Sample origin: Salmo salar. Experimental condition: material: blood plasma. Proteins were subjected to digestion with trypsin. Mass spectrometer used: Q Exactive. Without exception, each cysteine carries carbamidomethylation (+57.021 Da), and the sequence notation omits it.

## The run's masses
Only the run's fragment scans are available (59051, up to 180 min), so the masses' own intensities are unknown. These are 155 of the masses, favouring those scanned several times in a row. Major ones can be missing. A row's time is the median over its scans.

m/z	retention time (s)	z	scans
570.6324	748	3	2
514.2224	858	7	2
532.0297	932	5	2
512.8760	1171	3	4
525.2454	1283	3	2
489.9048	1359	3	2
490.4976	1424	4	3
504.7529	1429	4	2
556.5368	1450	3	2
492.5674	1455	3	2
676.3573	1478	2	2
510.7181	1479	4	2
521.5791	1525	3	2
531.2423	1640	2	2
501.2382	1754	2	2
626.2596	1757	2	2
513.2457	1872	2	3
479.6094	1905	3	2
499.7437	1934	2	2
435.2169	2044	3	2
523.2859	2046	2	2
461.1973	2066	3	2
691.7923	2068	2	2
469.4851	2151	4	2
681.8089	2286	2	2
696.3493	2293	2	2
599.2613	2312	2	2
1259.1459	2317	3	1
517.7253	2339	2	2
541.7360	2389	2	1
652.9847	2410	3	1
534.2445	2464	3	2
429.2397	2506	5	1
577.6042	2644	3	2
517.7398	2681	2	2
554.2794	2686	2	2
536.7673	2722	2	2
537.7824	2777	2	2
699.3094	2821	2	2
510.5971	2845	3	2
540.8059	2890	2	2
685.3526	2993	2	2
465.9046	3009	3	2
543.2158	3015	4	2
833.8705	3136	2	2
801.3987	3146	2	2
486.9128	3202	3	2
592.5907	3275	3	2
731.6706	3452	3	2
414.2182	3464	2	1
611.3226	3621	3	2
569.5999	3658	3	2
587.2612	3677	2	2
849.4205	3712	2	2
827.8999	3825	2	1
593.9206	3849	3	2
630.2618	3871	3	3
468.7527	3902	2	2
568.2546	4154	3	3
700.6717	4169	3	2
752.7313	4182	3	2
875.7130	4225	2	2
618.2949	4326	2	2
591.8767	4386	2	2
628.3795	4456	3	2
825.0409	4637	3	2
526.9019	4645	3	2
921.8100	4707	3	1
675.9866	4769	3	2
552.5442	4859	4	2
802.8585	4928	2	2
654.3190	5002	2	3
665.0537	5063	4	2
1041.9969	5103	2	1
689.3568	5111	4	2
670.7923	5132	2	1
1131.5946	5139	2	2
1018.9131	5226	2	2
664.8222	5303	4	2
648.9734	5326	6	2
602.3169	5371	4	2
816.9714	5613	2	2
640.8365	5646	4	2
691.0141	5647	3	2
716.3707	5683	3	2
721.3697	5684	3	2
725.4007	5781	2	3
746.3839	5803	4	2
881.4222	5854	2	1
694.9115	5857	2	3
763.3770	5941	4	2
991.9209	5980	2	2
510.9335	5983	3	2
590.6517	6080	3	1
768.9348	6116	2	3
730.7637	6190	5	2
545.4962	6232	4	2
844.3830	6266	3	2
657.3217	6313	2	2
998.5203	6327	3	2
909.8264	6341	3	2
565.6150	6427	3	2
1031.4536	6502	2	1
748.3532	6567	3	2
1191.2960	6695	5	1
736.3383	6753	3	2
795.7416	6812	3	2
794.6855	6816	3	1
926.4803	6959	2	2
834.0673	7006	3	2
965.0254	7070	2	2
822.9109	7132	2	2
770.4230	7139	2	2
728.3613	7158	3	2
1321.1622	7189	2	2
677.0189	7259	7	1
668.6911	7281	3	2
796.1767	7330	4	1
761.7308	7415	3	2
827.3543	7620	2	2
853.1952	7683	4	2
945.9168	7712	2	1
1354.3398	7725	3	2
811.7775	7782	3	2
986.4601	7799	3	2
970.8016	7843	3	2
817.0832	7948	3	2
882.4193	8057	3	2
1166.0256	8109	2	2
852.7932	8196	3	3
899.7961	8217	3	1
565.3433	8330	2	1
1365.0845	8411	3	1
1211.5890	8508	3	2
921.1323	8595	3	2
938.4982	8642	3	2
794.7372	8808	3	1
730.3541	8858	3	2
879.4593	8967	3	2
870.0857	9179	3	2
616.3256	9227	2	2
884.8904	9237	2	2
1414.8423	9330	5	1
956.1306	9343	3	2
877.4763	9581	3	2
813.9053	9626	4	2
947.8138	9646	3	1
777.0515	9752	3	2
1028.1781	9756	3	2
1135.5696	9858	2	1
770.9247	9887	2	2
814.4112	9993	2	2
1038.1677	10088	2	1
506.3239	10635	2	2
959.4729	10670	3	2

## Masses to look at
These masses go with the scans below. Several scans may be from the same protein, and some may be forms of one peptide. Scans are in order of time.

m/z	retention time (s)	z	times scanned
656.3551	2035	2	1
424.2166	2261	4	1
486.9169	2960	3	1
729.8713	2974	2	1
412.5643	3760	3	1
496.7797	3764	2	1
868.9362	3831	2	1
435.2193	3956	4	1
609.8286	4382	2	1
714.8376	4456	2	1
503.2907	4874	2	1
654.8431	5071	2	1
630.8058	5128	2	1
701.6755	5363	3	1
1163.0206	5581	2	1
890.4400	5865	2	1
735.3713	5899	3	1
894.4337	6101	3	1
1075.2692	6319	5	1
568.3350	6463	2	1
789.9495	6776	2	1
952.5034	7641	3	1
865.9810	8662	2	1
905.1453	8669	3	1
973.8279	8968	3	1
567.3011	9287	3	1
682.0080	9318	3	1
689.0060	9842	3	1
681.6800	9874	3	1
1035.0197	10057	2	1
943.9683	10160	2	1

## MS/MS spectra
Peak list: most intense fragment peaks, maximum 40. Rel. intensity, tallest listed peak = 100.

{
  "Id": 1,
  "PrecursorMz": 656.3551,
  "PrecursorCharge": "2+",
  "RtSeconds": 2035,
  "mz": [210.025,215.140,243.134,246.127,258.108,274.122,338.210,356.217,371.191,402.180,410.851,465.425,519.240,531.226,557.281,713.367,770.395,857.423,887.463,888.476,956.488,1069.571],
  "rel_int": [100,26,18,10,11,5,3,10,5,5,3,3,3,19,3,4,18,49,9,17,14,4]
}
Proposed sequence: EILVSGGVGSHTR, near certain
Matched peaks: y5 (557.281), y7 (713.367), y8 (770.395), y9 (857.423), y10 (956.488), y11 (1069.571), b2 (243.134), b3 (356.217), b3-H2O (338.210), a2 (215.140)

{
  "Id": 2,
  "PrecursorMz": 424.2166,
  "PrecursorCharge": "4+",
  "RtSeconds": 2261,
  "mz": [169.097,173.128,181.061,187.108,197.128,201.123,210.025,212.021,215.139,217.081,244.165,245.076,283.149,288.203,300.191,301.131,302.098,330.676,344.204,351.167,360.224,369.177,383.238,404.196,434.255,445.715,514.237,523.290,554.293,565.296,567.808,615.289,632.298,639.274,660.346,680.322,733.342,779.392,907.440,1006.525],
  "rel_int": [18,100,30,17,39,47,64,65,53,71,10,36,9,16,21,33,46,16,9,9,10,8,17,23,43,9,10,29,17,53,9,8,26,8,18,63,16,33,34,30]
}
Proposed sequence: VDENTKVQVDMMKR at M+1, near certain
Matched peaks: y3 (434.255), y4 (565.296), y4^2 (283.149), y5 (680.322), y6 (779.392), y7 (907.440), y8 (1006.525), y9^2 (567.808), y7-NH3^2 (445.715), a2 (187.108)

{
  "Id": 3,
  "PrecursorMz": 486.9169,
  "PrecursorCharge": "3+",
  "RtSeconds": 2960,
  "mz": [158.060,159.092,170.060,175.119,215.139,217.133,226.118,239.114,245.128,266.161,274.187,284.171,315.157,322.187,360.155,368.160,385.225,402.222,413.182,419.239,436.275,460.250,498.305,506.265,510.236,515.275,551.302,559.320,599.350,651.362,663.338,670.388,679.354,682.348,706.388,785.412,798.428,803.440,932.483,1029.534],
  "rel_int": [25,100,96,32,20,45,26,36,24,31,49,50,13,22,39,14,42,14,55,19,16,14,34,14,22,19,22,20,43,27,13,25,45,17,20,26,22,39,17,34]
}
Proposed sequence: WDKPFDATLTHK, near certain
Matched peaks: y2 (284.171), y3 (385.225), y4 (498.305), y5 (599.350), y6 (670.388), y7 (785.412), y8 (932.483), y9 (1029.534), y9^2 (515.275), y2-H2O (266.161), y9-H2O^2 (506.265), b3-NH3 (413.182), b4-NH3 (510.236), int PFD (360.155), immonium W (159.092)

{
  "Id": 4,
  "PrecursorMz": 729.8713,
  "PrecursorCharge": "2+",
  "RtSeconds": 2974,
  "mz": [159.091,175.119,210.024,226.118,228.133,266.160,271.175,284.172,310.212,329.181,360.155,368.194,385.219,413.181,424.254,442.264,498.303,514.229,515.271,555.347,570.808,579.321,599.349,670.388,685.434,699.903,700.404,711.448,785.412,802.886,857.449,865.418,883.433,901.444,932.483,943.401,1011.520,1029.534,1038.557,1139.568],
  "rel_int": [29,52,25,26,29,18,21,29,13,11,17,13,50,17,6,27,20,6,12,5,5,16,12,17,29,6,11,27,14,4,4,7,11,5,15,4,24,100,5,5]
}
Same neutral mass as scan 3, at another charge and at about the same time. Shared peaks include that scan's y3, y4, y5, y6, y7, y8, y9 and y9^2.
Proposed sequence: WDKPFDATLTHK, near certain
Matched peaks: y2 (284.172), y3 (385.219), y4 (498.303), y5 (599.349), y6 (670.388), y7 (785.412), y8 (932.483), y9 (1029.534), y9^2 (515.271), y10^2 (579.321), y2-H2O (266.160), y3-NH3 (368.194), y9-H2O (1011.520), y10-NH3^2 (570.808), b3-NH3 (413.181), int PFD (360.155), immonium W (159.091)

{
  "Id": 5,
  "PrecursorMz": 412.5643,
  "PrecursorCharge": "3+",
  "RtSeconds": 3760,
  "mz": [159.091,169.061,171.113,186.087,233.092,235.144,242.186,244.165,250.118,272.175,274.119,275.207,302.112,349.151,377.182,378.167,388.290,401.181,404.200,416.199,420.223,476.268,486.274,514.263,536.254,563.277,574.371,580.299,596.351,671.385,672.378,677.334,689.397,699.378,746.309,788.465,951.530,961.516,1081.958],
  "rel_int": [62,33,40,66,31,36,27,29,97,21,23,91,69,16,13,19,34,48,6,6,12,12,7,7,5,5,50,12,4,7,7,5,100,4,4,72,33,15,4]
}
Proposed sequence: VANYVDWIKK, near certain
Matched peaks: y2 (275.207), y3 (388.290), y4 (574.371), y5 (689.397), y6 (788.465), y7 (951.530), y7^2 (476.268), b2 (171.113), y5-H2O (671.385), int AN (186.087), int IK (242.186), int DW-CO (274.119), int DW (302.112), int ANY (349.151), int NYV (377.182), int YVD (378.167), int VDW (401.181), int VDWI (514.263), immonium W (159.091)

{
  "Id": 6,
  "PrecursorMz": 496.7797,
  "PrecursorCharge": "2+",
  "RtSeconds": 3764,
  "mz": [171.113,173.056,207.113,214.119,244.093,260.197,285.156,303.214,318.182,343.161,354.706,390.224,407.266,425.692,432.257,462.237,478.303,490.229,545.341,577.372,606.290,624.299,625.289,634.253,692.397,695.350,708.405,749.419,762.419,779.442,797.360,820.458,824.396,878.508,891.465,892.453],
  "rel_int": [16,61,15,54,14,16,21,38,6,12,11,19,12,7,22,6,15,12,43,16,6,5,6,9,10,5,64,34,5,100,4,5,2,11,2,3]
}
Proposed sequence: NVSFISAVR, near certain
Matched peaks: y4 (432.257), y5 (545.341), y7 (779.442), y7^2 (390.224), y8 (878.508), b2 (214.119), y7-NH3 (762.419)

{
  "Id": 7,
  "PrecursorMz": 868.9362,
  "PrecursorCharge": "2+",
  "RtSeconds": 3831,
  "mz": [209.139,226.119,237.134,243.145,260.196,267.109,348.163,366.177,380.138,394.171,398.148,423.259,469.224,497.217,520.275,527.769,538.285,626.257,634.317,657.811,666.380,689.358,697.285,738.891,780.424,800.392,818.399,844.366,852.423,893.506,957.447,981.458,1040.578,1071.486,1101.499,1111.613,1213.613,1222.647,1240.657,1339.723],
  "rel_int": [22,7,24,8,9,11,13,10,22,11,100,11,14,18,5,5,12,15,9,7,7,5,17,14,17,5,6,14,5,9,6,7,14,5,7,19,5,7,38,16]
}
Proposed sequence: MEHVEAFINKDYLK, near certain
Matched peaks: y2 (260.196), y3 (423.259), y4 (538.285), y5 (666.380), y6 (780.424), y7 (893.506), y8 (1040.578), y9 (1111.613), y10 (1240.657), y11 (1339.723), y12^2 (738.891), b3 (398.148), b4 (497.217), b5 (626.257), b7 (844.366), b8 (957.447), b9 (1071.486), b11^2 (657.811), y4-H2O (520.275), y10-H2O (1222.647), b3-H2O (380.138), a4 (469.224), int HV-CO (209.139), int HV (237.134), int NK (243.145), int EH (267.109), int EHV-H2O (348.163), int EHV (366.177)

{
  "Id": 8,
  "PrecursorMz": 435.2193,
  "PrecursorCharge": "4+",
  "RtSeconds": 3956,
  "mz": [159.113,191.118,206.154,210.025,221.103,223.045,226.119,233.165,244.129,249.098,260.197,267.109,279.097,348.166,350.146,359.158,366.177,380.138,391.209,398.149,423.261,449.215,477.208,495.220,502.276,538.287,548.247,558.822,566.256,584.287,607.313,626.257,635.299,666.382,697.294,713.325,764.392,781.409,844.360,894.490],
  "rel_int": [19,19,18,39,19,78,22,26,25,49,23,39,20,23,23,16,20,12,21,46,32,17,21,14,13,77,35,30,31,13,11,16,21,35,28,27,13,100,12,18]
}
Compared with scan 7, this peptide measures about 0.99 Da heavier. Shared peaks include scan 7's b3, b5, b7, y2, y3, y4 and y5. Moved by the same mass: that scan's y6 to 781.409, y7 to 894.490.
Proposed sequence: MEHVEAFIN(+0.98)KDYLK, near certain
Matched peaks: y2 (260.197), y3 (423.261), y4 (538.287), y5 (666.382), y6 (781.409), y6^2 (391.209), y7 (894.490), b3 (398.149), b5 (626.257), b6 (697.294), b7 (844.360), b3-H2O (380.138), int EHV-H2O (348.166), int N(+0.98)KD (359.158), int EHV (366.177), int EHVE (495.220)

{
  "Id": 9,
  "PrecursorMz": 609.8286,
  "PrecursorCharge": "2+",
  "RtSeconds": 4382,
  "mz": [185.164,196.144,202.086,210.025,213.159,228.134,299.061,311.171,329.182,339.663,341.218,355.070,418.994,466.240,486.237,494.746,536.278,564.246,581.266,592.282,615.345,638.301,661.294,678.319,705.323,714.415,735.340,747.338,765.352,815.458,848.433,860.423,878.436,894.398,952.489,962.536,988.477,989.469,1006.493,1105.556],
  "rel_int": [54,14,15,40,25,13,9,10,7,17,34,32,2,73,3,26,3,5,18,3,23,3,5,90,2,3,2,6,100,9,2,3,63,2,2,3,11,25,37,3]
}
Proposed sequence: LVQLSPDSFGR, near certain
Matched peaks: y4 (466.240), y5 (581.266), y6 (678.319), y6^2 (339.663), y7 (765.352), y8 (878.436), y9 (1006.493), y10 (1105.556), b2 (213.159), b3 (341.218), y5-NH3 (564.246), y6-NH3 (661.294), y7-H2O (747.338), y8-H2O (860.423), y9-H2O (988.477), y9-NH3 (989.469), y9-H2O^2 (494.746), a2 (185.164), int VQ (228.134), int QLS-H2O (311.171), int QLS (329.182)

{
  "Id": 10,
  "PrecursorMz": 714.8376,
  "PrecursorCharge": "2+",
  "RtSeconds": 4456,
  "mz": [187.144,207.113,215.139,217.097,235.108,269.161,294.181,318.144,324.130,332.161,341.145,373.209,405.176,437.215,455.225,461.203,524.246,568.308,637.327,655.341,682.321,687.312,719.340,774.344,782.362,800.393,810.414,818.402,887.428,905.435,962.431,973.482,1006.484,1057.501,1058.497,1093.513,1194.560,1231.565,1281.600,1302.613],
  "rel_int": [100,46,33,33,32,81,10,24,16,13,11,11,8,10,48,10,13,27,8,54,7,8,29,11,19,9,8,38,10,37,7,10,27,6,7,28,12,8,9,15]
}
Proposed sequence: FSTSTSYSLGEHL, near certain
Matched peaks: y2 (269.161), y4 (455.225), y5 (568.308), y6 (655.341), y7 (818.402), y8 (905.435), y9 (1006.484), y10 (1093.513), y11 (1194.560), y12 (1281.600), b2 (235.108), y4-H2O (437.215), y6-H2O (637.327), y7-H2O (800.393), y8-H2O (887.428), b2-H2O (217.097), b3-H2O (318.144), b4-H2O (405.176), a2 (207.113), int GEH (324.130)

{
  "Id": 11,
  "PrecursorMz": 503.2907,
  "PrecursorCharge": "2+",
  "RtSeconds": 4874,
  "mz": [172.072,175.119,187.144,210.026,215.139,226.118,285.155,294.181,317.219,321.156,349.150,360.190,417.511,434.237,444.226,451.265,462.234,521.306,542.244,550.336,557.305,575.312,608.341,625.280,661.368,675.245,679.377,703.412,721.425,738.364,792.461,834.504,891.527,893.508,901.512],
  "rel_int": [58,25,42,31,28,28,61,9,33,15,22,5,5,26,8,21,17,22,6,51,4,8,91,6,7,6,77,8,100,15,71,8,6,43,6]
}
Proposed sequence: NGLISGFGLK, near certain
Matched peaks: y3 (317.219), y5 (521.306), y6 (608.341), y7 (721.425), y8 (834.504), y9 (891.527), b2 (172.072), b3 (285.155), y7-H2O (703.412), int SGFG (349.150)

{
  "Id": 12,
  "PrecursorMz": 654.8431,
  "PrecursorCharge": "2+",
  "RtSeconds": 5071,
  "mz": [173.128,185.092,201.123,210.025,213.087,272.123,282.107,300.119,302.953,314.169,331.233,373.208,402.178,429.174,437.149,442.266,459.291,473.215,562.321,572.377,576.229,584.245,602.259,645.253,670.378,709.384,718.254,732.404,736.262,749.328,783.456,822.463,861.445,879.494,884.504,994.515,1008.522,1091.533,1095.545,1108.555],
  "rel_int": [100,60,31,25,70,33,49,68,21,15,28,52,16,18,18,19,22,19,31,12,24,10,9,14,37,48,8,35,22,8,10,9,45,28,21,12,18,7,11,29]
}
Proposed sequence: SLNDGLFSSLQK, near certain
Matched peaks: y5 (562.321), y6 (709.384), y7 (822.463), y8 (879.494), y9 (994.515), y10 (1108.555), b2 (201.123), y10-NH3 (1091.533), a2 (173.128)

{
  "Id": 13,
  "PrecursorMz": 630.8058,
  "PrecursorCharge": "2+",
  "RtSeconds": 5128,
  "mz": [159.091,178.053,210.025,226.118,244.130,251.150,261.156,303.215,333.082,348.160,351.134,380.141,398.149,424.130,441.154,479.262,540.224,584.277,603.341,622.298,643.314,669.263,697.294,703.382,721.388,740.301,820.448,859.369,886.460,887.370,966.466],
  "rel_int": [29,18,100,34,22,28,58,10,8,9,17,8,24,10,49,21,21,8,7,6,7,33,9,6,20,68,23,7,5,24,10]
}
Proposed sequence: (+43.01)-MEHVEAFINK, very likely
Matched peaks: y2 (261.156), y6 (721.388), y7 (820.448), y8^2 (479.262), b3 (441.154), b4 (540.224), b5 (669.263), b6 (740.301), b7 (887.370), y2-NH3 (244.130), y6-H2O (703.382), a7 (859.369), p-NH3^2 (622.298)

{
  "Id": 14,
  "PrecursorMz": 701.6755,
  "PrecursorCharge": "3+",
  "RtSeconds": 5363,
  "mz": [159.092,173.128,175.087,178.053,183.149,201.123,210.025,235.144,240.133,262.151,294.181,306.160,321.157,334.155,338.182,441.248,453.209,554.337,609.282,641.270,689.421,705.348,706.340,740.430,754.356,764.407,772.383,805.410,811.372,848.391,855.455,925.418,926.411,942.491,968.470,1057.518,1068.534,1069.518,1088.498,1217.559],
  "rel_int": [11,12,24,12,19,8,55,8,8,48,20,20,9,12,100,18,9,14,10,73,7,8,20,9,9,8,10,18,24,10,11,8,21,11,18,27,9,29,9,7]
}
Proposed sequence: LMVHFKEGDGTTSEYIM(+15.99)K at M+1, toss-up
Matched peaks: y11 (1217.559), y11^2 (609.282), y14^2 (811.372), b8 (942.491), b9 (1057.518), b15^2 (848.391)

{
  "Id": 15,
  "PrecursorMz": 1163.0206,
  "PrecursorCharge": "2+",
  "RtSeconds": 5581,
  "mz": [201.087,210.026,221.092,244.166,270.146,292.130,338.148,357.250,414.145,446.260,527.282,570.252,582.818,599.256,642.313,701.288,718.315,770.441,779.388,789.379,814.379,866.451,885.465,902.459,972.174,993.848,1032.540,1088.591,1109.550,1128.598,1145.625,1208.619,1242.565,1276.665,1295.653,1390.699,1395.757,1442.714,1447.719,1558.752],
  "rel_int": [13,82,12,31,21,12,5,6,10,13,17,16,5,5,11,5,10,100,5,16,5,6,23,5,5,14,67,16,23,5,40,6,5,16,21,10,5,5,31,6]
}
Proposed sequence: unidentified

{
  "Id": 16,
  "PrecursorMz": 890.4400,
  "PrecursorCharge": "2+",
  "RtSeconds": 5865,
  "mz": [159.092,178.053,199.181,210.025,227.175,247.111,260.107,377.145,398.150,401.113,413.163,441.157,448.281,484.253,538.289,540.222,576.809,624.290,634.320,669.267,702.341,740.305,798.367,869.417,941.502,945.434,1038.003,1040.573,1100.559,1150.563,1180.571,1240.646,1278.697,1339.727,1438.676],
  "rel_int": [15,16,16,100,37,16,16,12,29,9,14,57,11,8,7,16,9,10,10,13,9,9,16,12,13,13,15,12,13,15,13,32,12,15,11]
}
Proposed sequence: (+43.01)-MEHVEAFINKDYLK, long shot
Matched peaks: y4 (538.289), y8 (1040.573), y10 (1240.646), y11 (1339.727), b3 (441.157), b4 (540.222), b5 (669.267), b6 (740.305), a3 (413.163)

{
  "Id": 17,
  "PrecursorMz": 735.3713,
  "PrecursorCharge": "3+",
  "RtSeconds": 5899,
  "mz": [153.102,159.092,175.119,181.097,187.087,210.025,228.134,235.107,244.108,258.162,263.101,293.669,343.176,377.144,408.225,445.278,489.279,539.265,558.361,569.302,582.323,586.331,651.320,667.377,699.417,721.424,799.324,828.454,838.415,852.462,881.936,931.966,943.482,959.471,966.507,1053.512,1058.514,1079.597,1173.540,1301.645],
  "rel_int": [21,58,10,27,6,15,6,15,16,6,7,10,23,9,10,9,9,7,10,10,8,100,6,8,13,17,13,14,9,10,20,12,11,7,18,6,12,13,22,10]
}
Proposed sequence: VGWVSGFGLKDDDEIPSNLR, near certain
Matched peaks: y1 (175.119), y4 (489.279), y5 (586.331), y5^2 (293.669), y6 (699.417), y7 (828.454), y8 (943.482), y9 (1058.514), y10 (1173.540), y11 (1301.645), y11^2 (651.320), y15^2 (838.415), y16^2 (881.936), b3 (343.176), y5-NH3 (569.302), int NL (228.134), int GW (244.108), immonium W (159.092)

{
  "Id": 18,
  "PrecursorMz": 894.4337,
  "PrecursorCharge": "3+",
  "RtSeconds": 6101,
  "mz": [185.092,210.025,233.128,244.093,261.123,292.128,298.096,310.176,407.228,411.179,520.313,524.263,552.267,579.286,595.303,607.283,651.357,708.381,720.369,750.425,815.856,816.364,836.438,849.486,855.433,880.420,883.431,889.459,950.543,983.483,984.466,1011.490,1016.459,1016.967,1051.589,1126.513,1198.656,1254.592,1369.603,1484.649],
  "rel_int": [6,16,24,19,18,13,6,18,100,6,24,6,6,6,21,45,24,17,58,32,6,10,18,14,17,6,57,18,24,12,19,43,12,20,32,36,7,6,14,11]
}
Proposed sequence: TGRYELYQDQDNFTTVVMLPYK, near certain
Matched peaks: y2 (310.176), y3 (407.228), y4 (520.313), y5 (651.357), y6 (750.425), y7 (849.486), y8 (950.543), y9 (1051.589), y10 (1198.656), b5 (607.283), b6 (720.369), b7 (883.431), b8 (1011.490), b9 (1126.513), b11 (1369.603), b13^2 (815.856), a5 (579.286), a7 (855.433), int PY-CO (233.128), int QD (244.093), int PY (261.123), int YQ (292.128), b13^2 13C (816.364)

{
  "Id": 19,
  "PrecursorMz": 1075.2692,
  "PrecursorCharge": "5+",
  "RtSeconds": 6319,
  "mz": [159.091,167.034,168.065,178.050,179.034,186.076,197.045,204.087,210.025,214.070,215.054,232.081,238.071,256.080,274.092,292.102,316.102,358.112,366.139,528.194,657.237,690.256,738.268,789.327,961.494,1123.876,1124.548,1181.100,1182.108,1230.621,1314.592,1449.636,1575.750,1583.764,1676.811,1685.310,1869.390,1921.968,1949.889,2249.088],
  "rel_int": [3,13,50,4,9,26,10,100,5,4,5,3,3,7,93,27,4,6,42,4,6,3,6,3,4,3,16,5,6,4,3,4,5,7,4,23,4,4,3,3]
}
Proposed sequence: unidentified

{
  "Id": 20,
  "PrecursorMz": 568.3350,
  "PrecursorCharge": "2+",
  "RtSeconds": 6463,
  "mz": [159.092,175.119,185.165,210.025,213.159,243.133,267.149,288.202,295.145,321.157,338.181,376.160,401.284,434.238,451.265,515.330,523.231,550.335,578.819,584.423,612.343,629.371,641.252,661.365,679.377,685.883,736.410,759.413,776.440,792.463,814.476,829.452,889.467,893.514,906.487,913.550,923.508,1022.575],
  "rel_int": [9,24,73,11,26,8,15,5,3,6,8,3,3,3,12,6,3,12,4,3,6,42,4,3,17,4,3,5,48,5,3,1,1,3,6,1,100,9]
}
Proposed sequence: LVFFNNLLR, near certain
Matched peaks: y1 (175.119), y2 (288.202), y3 (401.284), y4 (515.330), y5 (629.371), y6 (776.440), y7 (923.508), y8 (1022.575), b2 (213.159), y5-NH3 (612.343), y6-NH3 (759.413), y7-NH3 (906.487), a2 (185.165), int FF-CO (267.149), int FF (295.145), int FNN (376.160), int FFNN (523.231)
Another precursor seems to contribute: TSHEDAKESFMLTIEVLYR (4+), giving y2 (338.181), y3 (451.265), y4 (550.335), b6 (641.252), y5 (679.377), y6 (792.463), y7 (893.514)

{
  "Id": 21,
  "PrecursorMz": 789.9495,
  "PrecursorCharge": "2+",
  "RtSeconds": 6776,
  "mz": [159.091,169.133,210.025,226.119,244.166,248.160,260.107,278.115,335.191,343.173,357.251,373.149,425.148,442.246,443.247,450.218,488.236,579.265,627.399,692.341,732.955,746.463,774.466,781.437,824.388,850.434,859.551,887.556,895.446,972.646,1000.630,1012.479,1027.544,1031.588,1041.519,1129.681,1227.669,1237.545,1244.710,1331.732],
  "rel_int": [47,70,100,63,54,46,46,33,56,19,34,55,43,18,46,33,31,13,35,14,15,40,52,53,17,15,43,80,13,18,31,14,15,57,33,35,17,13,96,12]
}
Proposed sequence: RPFLLFILEDSTK, near certain
Matched peaks: y2 (248.160), y3 (335.191), y4 (450.218), y5 (579.265), y6 (692.341), b5 (627.399), b6 (774.466), b7 (887.556), b8 (1000.630), b9 (1129.681), b10 (1244.710), b11 (1331.732), b10-NH3 (1227.669), a7 (859.551), p-NH3^2 (781.437)

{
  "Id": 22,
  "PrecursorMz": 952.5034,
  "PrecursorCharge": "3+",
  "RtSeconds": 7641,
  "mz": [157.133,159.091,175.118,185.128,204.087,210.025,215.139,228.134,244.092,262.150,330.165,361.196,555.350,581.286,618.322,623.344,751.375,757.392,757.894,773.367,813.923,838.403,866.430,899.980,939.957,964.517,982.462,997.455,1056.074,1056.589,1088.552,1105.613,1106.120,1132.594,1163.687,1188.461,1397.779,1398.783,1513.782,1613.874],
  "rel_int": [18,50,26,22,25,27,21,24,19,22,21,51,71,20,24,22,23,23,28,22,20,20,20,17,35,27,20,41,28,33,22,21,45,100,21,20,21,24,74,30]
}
Proposed sequence: ALSATEAIVWWLPVTQHTVEGYQVR at M+1, very likely
Matched peaks: y1 (175.118), y6 (751.375), y9 (1088.552), y13 (1513.782), y13^2 (757.392), y14^2 (813.923), b2 (185.128), y19-H2O^2 (1132.594), a2 (157.133), int TVE (330.165), immonium W (159.091), y13^2 13C (757.894)

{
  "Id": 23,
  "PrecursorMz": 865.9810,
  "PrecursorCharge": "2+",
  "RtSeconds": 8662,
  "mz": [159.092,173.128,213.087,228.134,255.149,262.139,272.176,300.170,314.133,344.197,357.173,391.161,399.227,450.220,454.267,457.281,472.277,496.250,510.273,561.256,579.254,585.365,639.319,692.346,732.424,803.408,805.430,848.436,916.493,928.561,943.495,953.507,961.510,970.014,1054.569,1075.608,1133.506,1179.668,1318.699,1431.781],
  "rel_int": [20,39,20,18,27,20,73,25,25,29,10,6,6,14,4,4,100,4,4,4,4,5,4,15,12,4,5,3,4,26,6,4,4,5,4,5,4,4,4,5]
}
Proposed sequence: WILNEFPVFIPLDK, near certain
Matched peaks: y2 (262.139), y4 (472.277), y5 (585.365), y6 (732.424), y8 (928.561), y9 (1075.608), y11 (1318.699), y12 (1431.781), b2 (300.170), b6 (803.408), y4-H2O (454.267), b4-NH3 (510.273), b5-NH3 (639.319), a2 (272.176), int LN (228.134), int FPV (344.197), int LNE (357.173), int NEF (391.161), int PVFI (457.281), immonium W (159.092)

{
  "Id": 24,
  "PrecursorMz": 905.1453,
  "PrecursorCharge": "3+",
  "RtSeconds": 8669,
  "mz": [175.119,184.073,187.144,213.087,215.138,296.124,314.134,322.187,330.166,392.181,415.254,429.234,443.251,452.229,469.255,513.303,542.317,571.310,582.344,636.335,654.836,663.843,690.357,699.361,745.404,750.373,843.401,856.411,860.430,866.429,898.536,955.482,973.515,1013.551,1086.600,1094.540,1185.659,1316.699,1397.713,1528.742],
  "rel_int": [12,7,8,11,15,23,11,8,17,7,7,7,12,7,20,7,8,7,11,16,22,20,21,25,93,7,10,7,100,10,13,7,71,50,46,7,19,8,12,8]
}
Proposed sequence: ITDIVKDLDPDTAMVLIN(+0.98)YIFFR, near certain
Matched peaks: y1 (175.119), y2 (322.187), y3 (469.255), y4 (582.344), y5 (745.404), y6 (860.430), y7 (973.515), y8 (1086.600), y9 (1185.659), y10 (1316.699), b2 (215.138), b3 (330.166), b4 (443.251), b5 (542.317), b8 (898.536), b9 (1013.551), b12^2 (663.843), b13 (1397.713), b13^2 (699.361), b14 (1528.742), y3-NH3 (452.229), y6-NH3 (843.401), b12-H2O^2 (654.836), b13-H2O^2 (690.357), a2 (187.144), a4 (415.254), int DP (213.087), int PDT-H2O (296.124), int PDT (314.134), int IN(+0.98)Y (392.181), int TDIV (429.234)

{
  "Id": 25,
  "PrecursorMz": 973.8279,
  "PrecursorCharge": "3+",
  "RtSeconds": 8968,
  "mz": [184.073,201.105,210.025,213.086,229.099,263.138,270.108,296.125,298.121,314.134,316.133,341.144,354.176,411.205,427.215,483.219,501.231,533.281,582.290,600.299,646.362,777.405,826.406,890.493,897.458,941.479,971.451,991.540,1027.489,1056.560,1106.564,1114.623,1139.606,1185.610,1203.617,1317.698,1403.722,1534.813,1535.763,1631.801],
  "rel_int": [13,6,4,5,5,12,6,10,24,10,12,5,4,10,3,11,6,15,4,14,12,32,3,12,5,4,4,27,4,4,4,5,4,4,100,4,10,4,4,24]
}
Proposed sequence: GTEAAAVTTIEIMPMSLPDTIMLNRPF, very likely
Matched peaks: y2 (263.138), y4 (533.281), y5 (646.362), y6 (777.405), y7 (890.493), y8 (991.540), y9 (1106.564), y10 (1203.617), y12 (1403.722), y14 (1631.801), b6 (501.231), b7 (600.299), y10-H2O (1185.610), b3-H2O (270.108), b4-H2O (341.144), b6-H2O (483.219), b7-H2O (582.290), b10-H2O (897.458), b12-H2O (1139.606), int MP-CO (201.105), int PD (213.086), int MP (229.099), int PDT-H2O (296.125), int PMS-H2O (298.121), int PDT (314.134), int PMS (316.133), int LPDT (427.215)

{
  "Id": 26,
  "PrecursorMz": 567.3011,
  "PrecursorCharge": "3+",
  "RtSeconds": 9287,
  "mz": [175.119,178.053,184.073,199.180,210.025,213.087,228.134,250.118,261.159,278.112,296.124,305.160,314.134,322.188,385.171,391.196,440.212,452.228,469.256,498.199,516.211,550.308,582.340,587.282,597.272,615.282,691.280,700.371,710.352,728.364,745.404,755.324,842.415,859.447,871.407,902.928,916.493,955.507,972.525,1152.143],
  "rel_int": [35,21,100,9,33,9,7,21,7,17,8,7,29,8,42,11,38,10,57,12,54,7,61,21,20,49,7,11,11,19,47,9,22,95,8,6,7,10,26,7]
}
Compared with scan 24, the neutral mass is about 1013.53 Da lighter. Shared peaks include that scan's y1, y2, y3, y4 and y5.
Proposed sequence: PDTAMVLINYIFFR, near certain
Matched peaks: y1 (175.119), y2 (322.188), y3 (469.256), y4 (582.340), y5 (745.404), y6 (859.447), y7 (972.525), b2 (213.087), b3 (314.134), b4 (385.171), b5 (516.211), b6 (615.282), b7 (728.364), y2-NH3 (305.160), y3-NH3 (452.228), y6-NH3 (842.415), b3-H2O (296.124), b5-H2O (498.199), b6-H2O (597.272), b7-H2O (710.352), a6 (587.282), a7 (700.371), int IN (228.134), int NY-CO (250.118), int IF (261.159), int NY (278.112), int INY (391.196)

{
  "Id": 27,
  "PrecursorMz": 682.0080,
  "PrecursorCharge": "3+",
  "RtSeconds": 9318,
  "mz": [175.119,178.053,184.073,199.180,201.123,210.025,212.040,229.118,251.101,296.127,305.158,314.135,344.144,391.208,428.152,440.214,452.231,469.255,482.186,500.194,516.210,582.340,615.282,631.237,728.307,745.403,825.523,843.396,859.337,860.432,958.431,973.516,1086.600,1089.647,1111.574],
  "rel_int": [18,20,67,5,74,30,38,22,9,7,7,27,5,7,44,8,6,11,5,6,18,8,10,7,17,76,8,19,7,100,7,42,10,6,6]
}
Relative to scan 24, this peptide measures about 669.41 Da lighter. The peaks in common include that scan's y1, y3, y4, y5, y6, y7 and y8. Moved by the same mass: that scan's b8 to 229.118 (b2 here), b9 to 344.144 (b3 here), b13 to 728.307 (b7 here).
Proposed sequence: DLDPDTAMVLIN(+0.98)YIFFR, near certain
Matched peaks: y1 (175.119), y3 (469.255), y4 (582.340), y5 (745.403), y6 (860.432), y7 (973.516), y8 (1086.600), b2 (229.118), b3 (344.144), b7 (728.307), y2-NH3 (305.158), y3-NH3 (452.231), y6-NH3 (843.396), a2 (201.123), int PDT (314.135), int PDTAM (516.210), int PDTAMV (615.282)

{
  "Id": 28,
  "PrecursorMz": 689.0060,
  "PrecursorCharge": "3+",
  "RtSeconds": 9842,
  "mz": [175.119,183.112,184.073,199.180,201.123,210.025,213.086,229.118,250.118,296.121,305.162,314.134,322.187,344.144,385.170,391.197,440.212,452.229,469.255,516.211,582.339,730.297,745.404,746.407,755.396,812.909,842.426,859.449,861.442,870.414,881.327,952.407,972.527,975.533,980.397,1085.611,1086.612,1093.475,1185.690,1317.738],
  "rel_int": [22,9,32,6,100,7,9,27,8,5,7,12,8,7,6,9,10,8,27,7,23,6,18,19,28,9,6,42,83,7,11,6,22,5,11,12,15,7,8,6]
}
Relative to scan 27, the neutral mass is about 20.99 Da heavier. The peaks in common include that scan's b2, b3, y1, y3, y4 and y5.
Proposed sequence: DLDPDTAMVLINYIFFR plus a sodium ion in place of a proton (+21.982 Da), site not determined, very likely
Matched peaks: y1 (175.119), y2 (322.187), y3 (469.255), y4 (582.339), y5 (745.404), y6 (859.449), y7 (972.527), y8 (1085.611), y13^2 (812.909), y14^2 (861.442), b2 (229.118), b3 (344.144), b8 (881.327), b9 (980.397), b10 (1093.475), y2-NH3 (305.162), y3-NH3 (452.229), a2 (201.123), a9 (952.407), int DP (213.086), int INY (391.197), y8 13C (1086.612)

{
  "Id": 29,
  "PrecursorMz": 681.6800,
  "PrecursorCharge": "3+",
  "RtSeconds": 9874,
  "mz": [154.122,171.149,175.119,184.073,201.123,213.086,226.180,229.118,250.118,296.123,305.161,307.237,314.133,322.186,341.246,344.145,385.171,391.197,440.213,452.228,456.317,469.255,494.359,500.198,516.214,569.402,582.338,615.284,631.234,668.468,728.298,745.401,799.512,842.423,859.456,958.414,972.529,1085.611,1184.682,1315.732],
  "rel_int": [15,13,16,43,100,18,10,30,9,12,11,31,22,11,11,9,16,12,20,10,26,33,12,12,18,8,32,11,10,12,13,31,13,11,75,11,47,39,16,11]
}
Relative to scan 27, the neutral mass is about 0.98 Da lighter. Recurring here: scan 27's b2, b3, y1, y3, y4 and y5. Moved by the same mass: scan 27's y7 to 972.529, y8 to 1085.611.
Proposed sequence: DLDPDTAMVLINYIFFR, near certain
Matched peaks: y1 (175.119), y2 (322.186), y3 (469.255), y4 (582.338), y5 (745.401), y7 (972.529), y8 (1085.611), y9 (1184.682), y10 (1315.732), b2 (229.118), b3 (344.145), b9 (958.414), y2-NH3 (305.161), y3-NH3 (452.228), y6-NH3 (842.423), a2 (201.123), int DP (213.086), int PDT-H2O (296.123), int PDT (314.133), int PDTA (385.171), int INY (391.197), int PDTAM (516.214), int PDTAMV (615.284)

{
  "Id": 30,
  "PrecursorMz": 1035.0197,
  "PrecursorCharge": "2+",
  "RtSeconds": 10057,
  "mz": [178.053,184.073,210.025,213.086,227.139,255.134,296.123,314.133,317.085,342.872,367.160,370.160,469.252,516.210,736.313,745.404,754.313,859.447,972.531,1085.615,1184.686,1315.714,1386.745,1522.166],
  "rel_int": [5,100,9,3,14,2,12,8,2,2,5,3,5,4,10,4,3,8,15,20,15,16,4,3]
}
Relative to scan 29, the neutral mass is about 26.01 Da heavier. Shared peaks include scan 29's y3, y5, y7, y8, y9 and y10. Shifted by that mass: that scan's b3 to 370.160.
Proposed sequence: (+26.02)-DLDPDTAMVLINYIFFR, very likely
Matched peaks: y3 (469.252), y5 (745.404), y6 (859.447), y7 (972.531), y8 (1085.615), y9 (1184.686), y10 (1315.714), y11 (1386.745), b2 (255.134), b3 (370.160), b7 (754.313), b7-H2O (736.313), a2 (227.139), int DP (213.086), int PDT-H2O (296.123), int PDT (314.133), int PDTAM (516.210)

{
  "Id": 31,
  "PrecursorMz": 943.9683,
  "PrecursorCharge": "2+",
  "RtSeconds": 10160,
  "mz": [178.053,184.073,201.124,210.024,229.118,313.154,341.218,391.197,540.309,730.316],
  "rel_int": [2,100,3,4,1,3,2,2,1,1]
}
Proposed sequence: DLDPDTAMVLINYIFF, toss-up
Matched peaks: y2 (313.154), b2 (229.118), a2 (201.124)

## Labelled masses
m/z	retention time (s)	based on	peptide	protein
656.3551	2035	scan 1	EILVSGGVGSHTR	tgfbi
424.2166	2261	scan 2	VDENTKVQVDMMKR at M+1	Alpha-1-antitrypsin homolog (A0A1S3SAE4)
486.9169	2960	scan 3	WDKPFDATLTHK	Alpha-1-antitrypsin homolog (A0A1S3SAE4)
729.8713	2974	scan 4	WDKPFDATLTHK	Alpha-1-antitrypsin homolog (A0A1S3SAE4)
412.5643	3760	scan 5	VANYVDWIKK	trypsin (A0ABM3EUG9)
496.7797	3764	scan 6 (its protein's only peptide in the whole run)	NVSFISAVR	Succinate dehydrogenase [ubiquinone] iron-sulfur subunit, mitochondrial (A0A1S3P435) (rests on one peptide)
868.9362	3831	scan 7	MEHVEAFINKDYLK	Alpha-1-antitrypsin homolog (A0A1S3SAE4)
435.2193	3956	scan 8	MEHVEAFIN(+0.98)KDYLK	Alpha-1-antitrypsin homolog (A0A1S3SAE4)
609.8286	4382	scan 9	LVQLSPDSFGR	Carboxypeptidase N subunit 2 (A0A1S3QZ02)
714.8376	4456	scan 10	FSTSTSYSLGEHL	Alpha-1-antitrypsin homolog (A0A1S3SAE4)
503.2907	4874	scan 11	NGLISGFGLK	trypsin (A0ABM3EUG9)
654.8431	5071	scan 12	SLNDGLFSSLQK	Carboxypeptidase N subunit 2 (A0A1S3QZ02)
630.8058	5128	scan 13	(+43.01)-MEHVEAFINK	Alpha-1-antitrypsin homolog (A0A1S3SAE4)
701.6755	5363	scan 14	LMVHFKEGDGTTSEYIM(+15.99)K at M+1 (only a guess)	Carboxypeptidase N subunit 2 (A0A1S3QZ02), if the peptide is right
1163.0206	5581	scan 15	unlabelled	-
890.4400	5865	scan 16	(+43.01)-MEHVEAFINKDYLK (only a guess)	Alpha-1-antitrypsin homolog (A0A1S3SAE4), if the peptide is right
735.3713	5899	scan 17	VGWVSGFGLKDDDEIPSNLR	trypsin (A0ABM3EUG9)
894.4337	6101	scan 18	TGRYELYQDQDNFTTVVMLPYK	Alpha-1-antitrypsin homolog (A0A1S3SAE4)
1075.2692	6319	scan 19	unlabelled	-
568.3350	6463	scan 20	LVFFNNLLR	Carboxypeptidase N subunit 2 (A0A1S3QZ02)
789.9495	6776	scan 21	RPFLLFILEDSTK	Alpha-1-antitrypsin homolog (A0A1S3SAE4)
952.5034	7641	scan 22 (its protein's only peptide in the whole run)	ALSATEAIVWWLPVTQHTVEGYQVR at M+1	Contactin-1a (A0A1S3KRP3) (rests on one peptide)
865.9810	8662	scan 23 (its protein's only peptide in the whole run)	WILNEFPVFIPLDK	Contactin-1a (A0A1S3KRP3) (rests on one peptide)
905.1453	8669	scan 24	ITDIVKDLDPDTAMVLIN(+0.98)YIFFR	Alpha-1-antitrypsin homolog (A0A1S3SAE4)
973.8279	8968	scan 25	GTEAAAVTTIEIMPMSLPDTIMLNRPF	Alpha-1-antitrypsin homolog (A0A1S3SAE4)
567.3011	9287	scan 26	PDTAMVLINYIFFR	Alpha-1-antitrypsin homolog (A0A1S3SAE4)
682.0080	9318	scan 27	DLDPDTAMVLIN(+0.98)YIFFR	Alpha-1-antitrypsin homolog (A0A1S3SAE4)
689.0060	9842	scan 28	DLDPDTAMVLINYIFFR and a sodium ion in place of a proton (+21.982 Da), position not fixed by the fragments	Alpha-1-antitrypsin homolog (A0A1S3SAE4)
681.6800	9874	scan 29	DLDPDTAMVLINYIFFR	Alpha-1-antitrypsin homolog (A0A1S3SAE4)
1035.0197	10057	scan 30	(+26.02)-DLDPDTAMVLINYIFFR	Alpha-1-antitrypsin homolog (A0A1S3SAE4)
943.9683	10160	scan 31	DLDPDTAMVLINYIFF (uncertain)	Alpha-1-antitrypsin homolog (A0A1S3SAE4), if the peptide is right

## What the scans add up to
- Scans 2, 3, 4, 7, 8, 10, 13, 18, 21, 24, 25, 26, 27, 28, 29 and 30: 11 peptides of Alpha-1-antitrypsin homolog (LOC106608112, A0A1S3SAE4). These scans cover residues 201-223, 226-237, 242-277, 292-305, 323-335 and 376-412 of its 426 residues. Scans 16 and 31 may belong here too.
- Scans 5, 11 and 17: 3 peptides of trypsin (LOC106605721, A0ABM3EUG9). These scans cover residues 231-240, 334-343 and 495-514 of its 614 residues.
- Scans 9, 12 and 20: 3 peptides of Carboxypeptidase N subunit 2 (zgc:153913, A0A1S3QZ02). These scans cover residues 83-91, 141-152 and 280-290 of its 532 residues. Scan 14 may belong here too.
- Scans 22 and 23: 2 peptides of Contactin-1a (LOC106561641, A0A1S3KRP3). These scans cover residues 172-185 and 820-844 of its 1021 residues.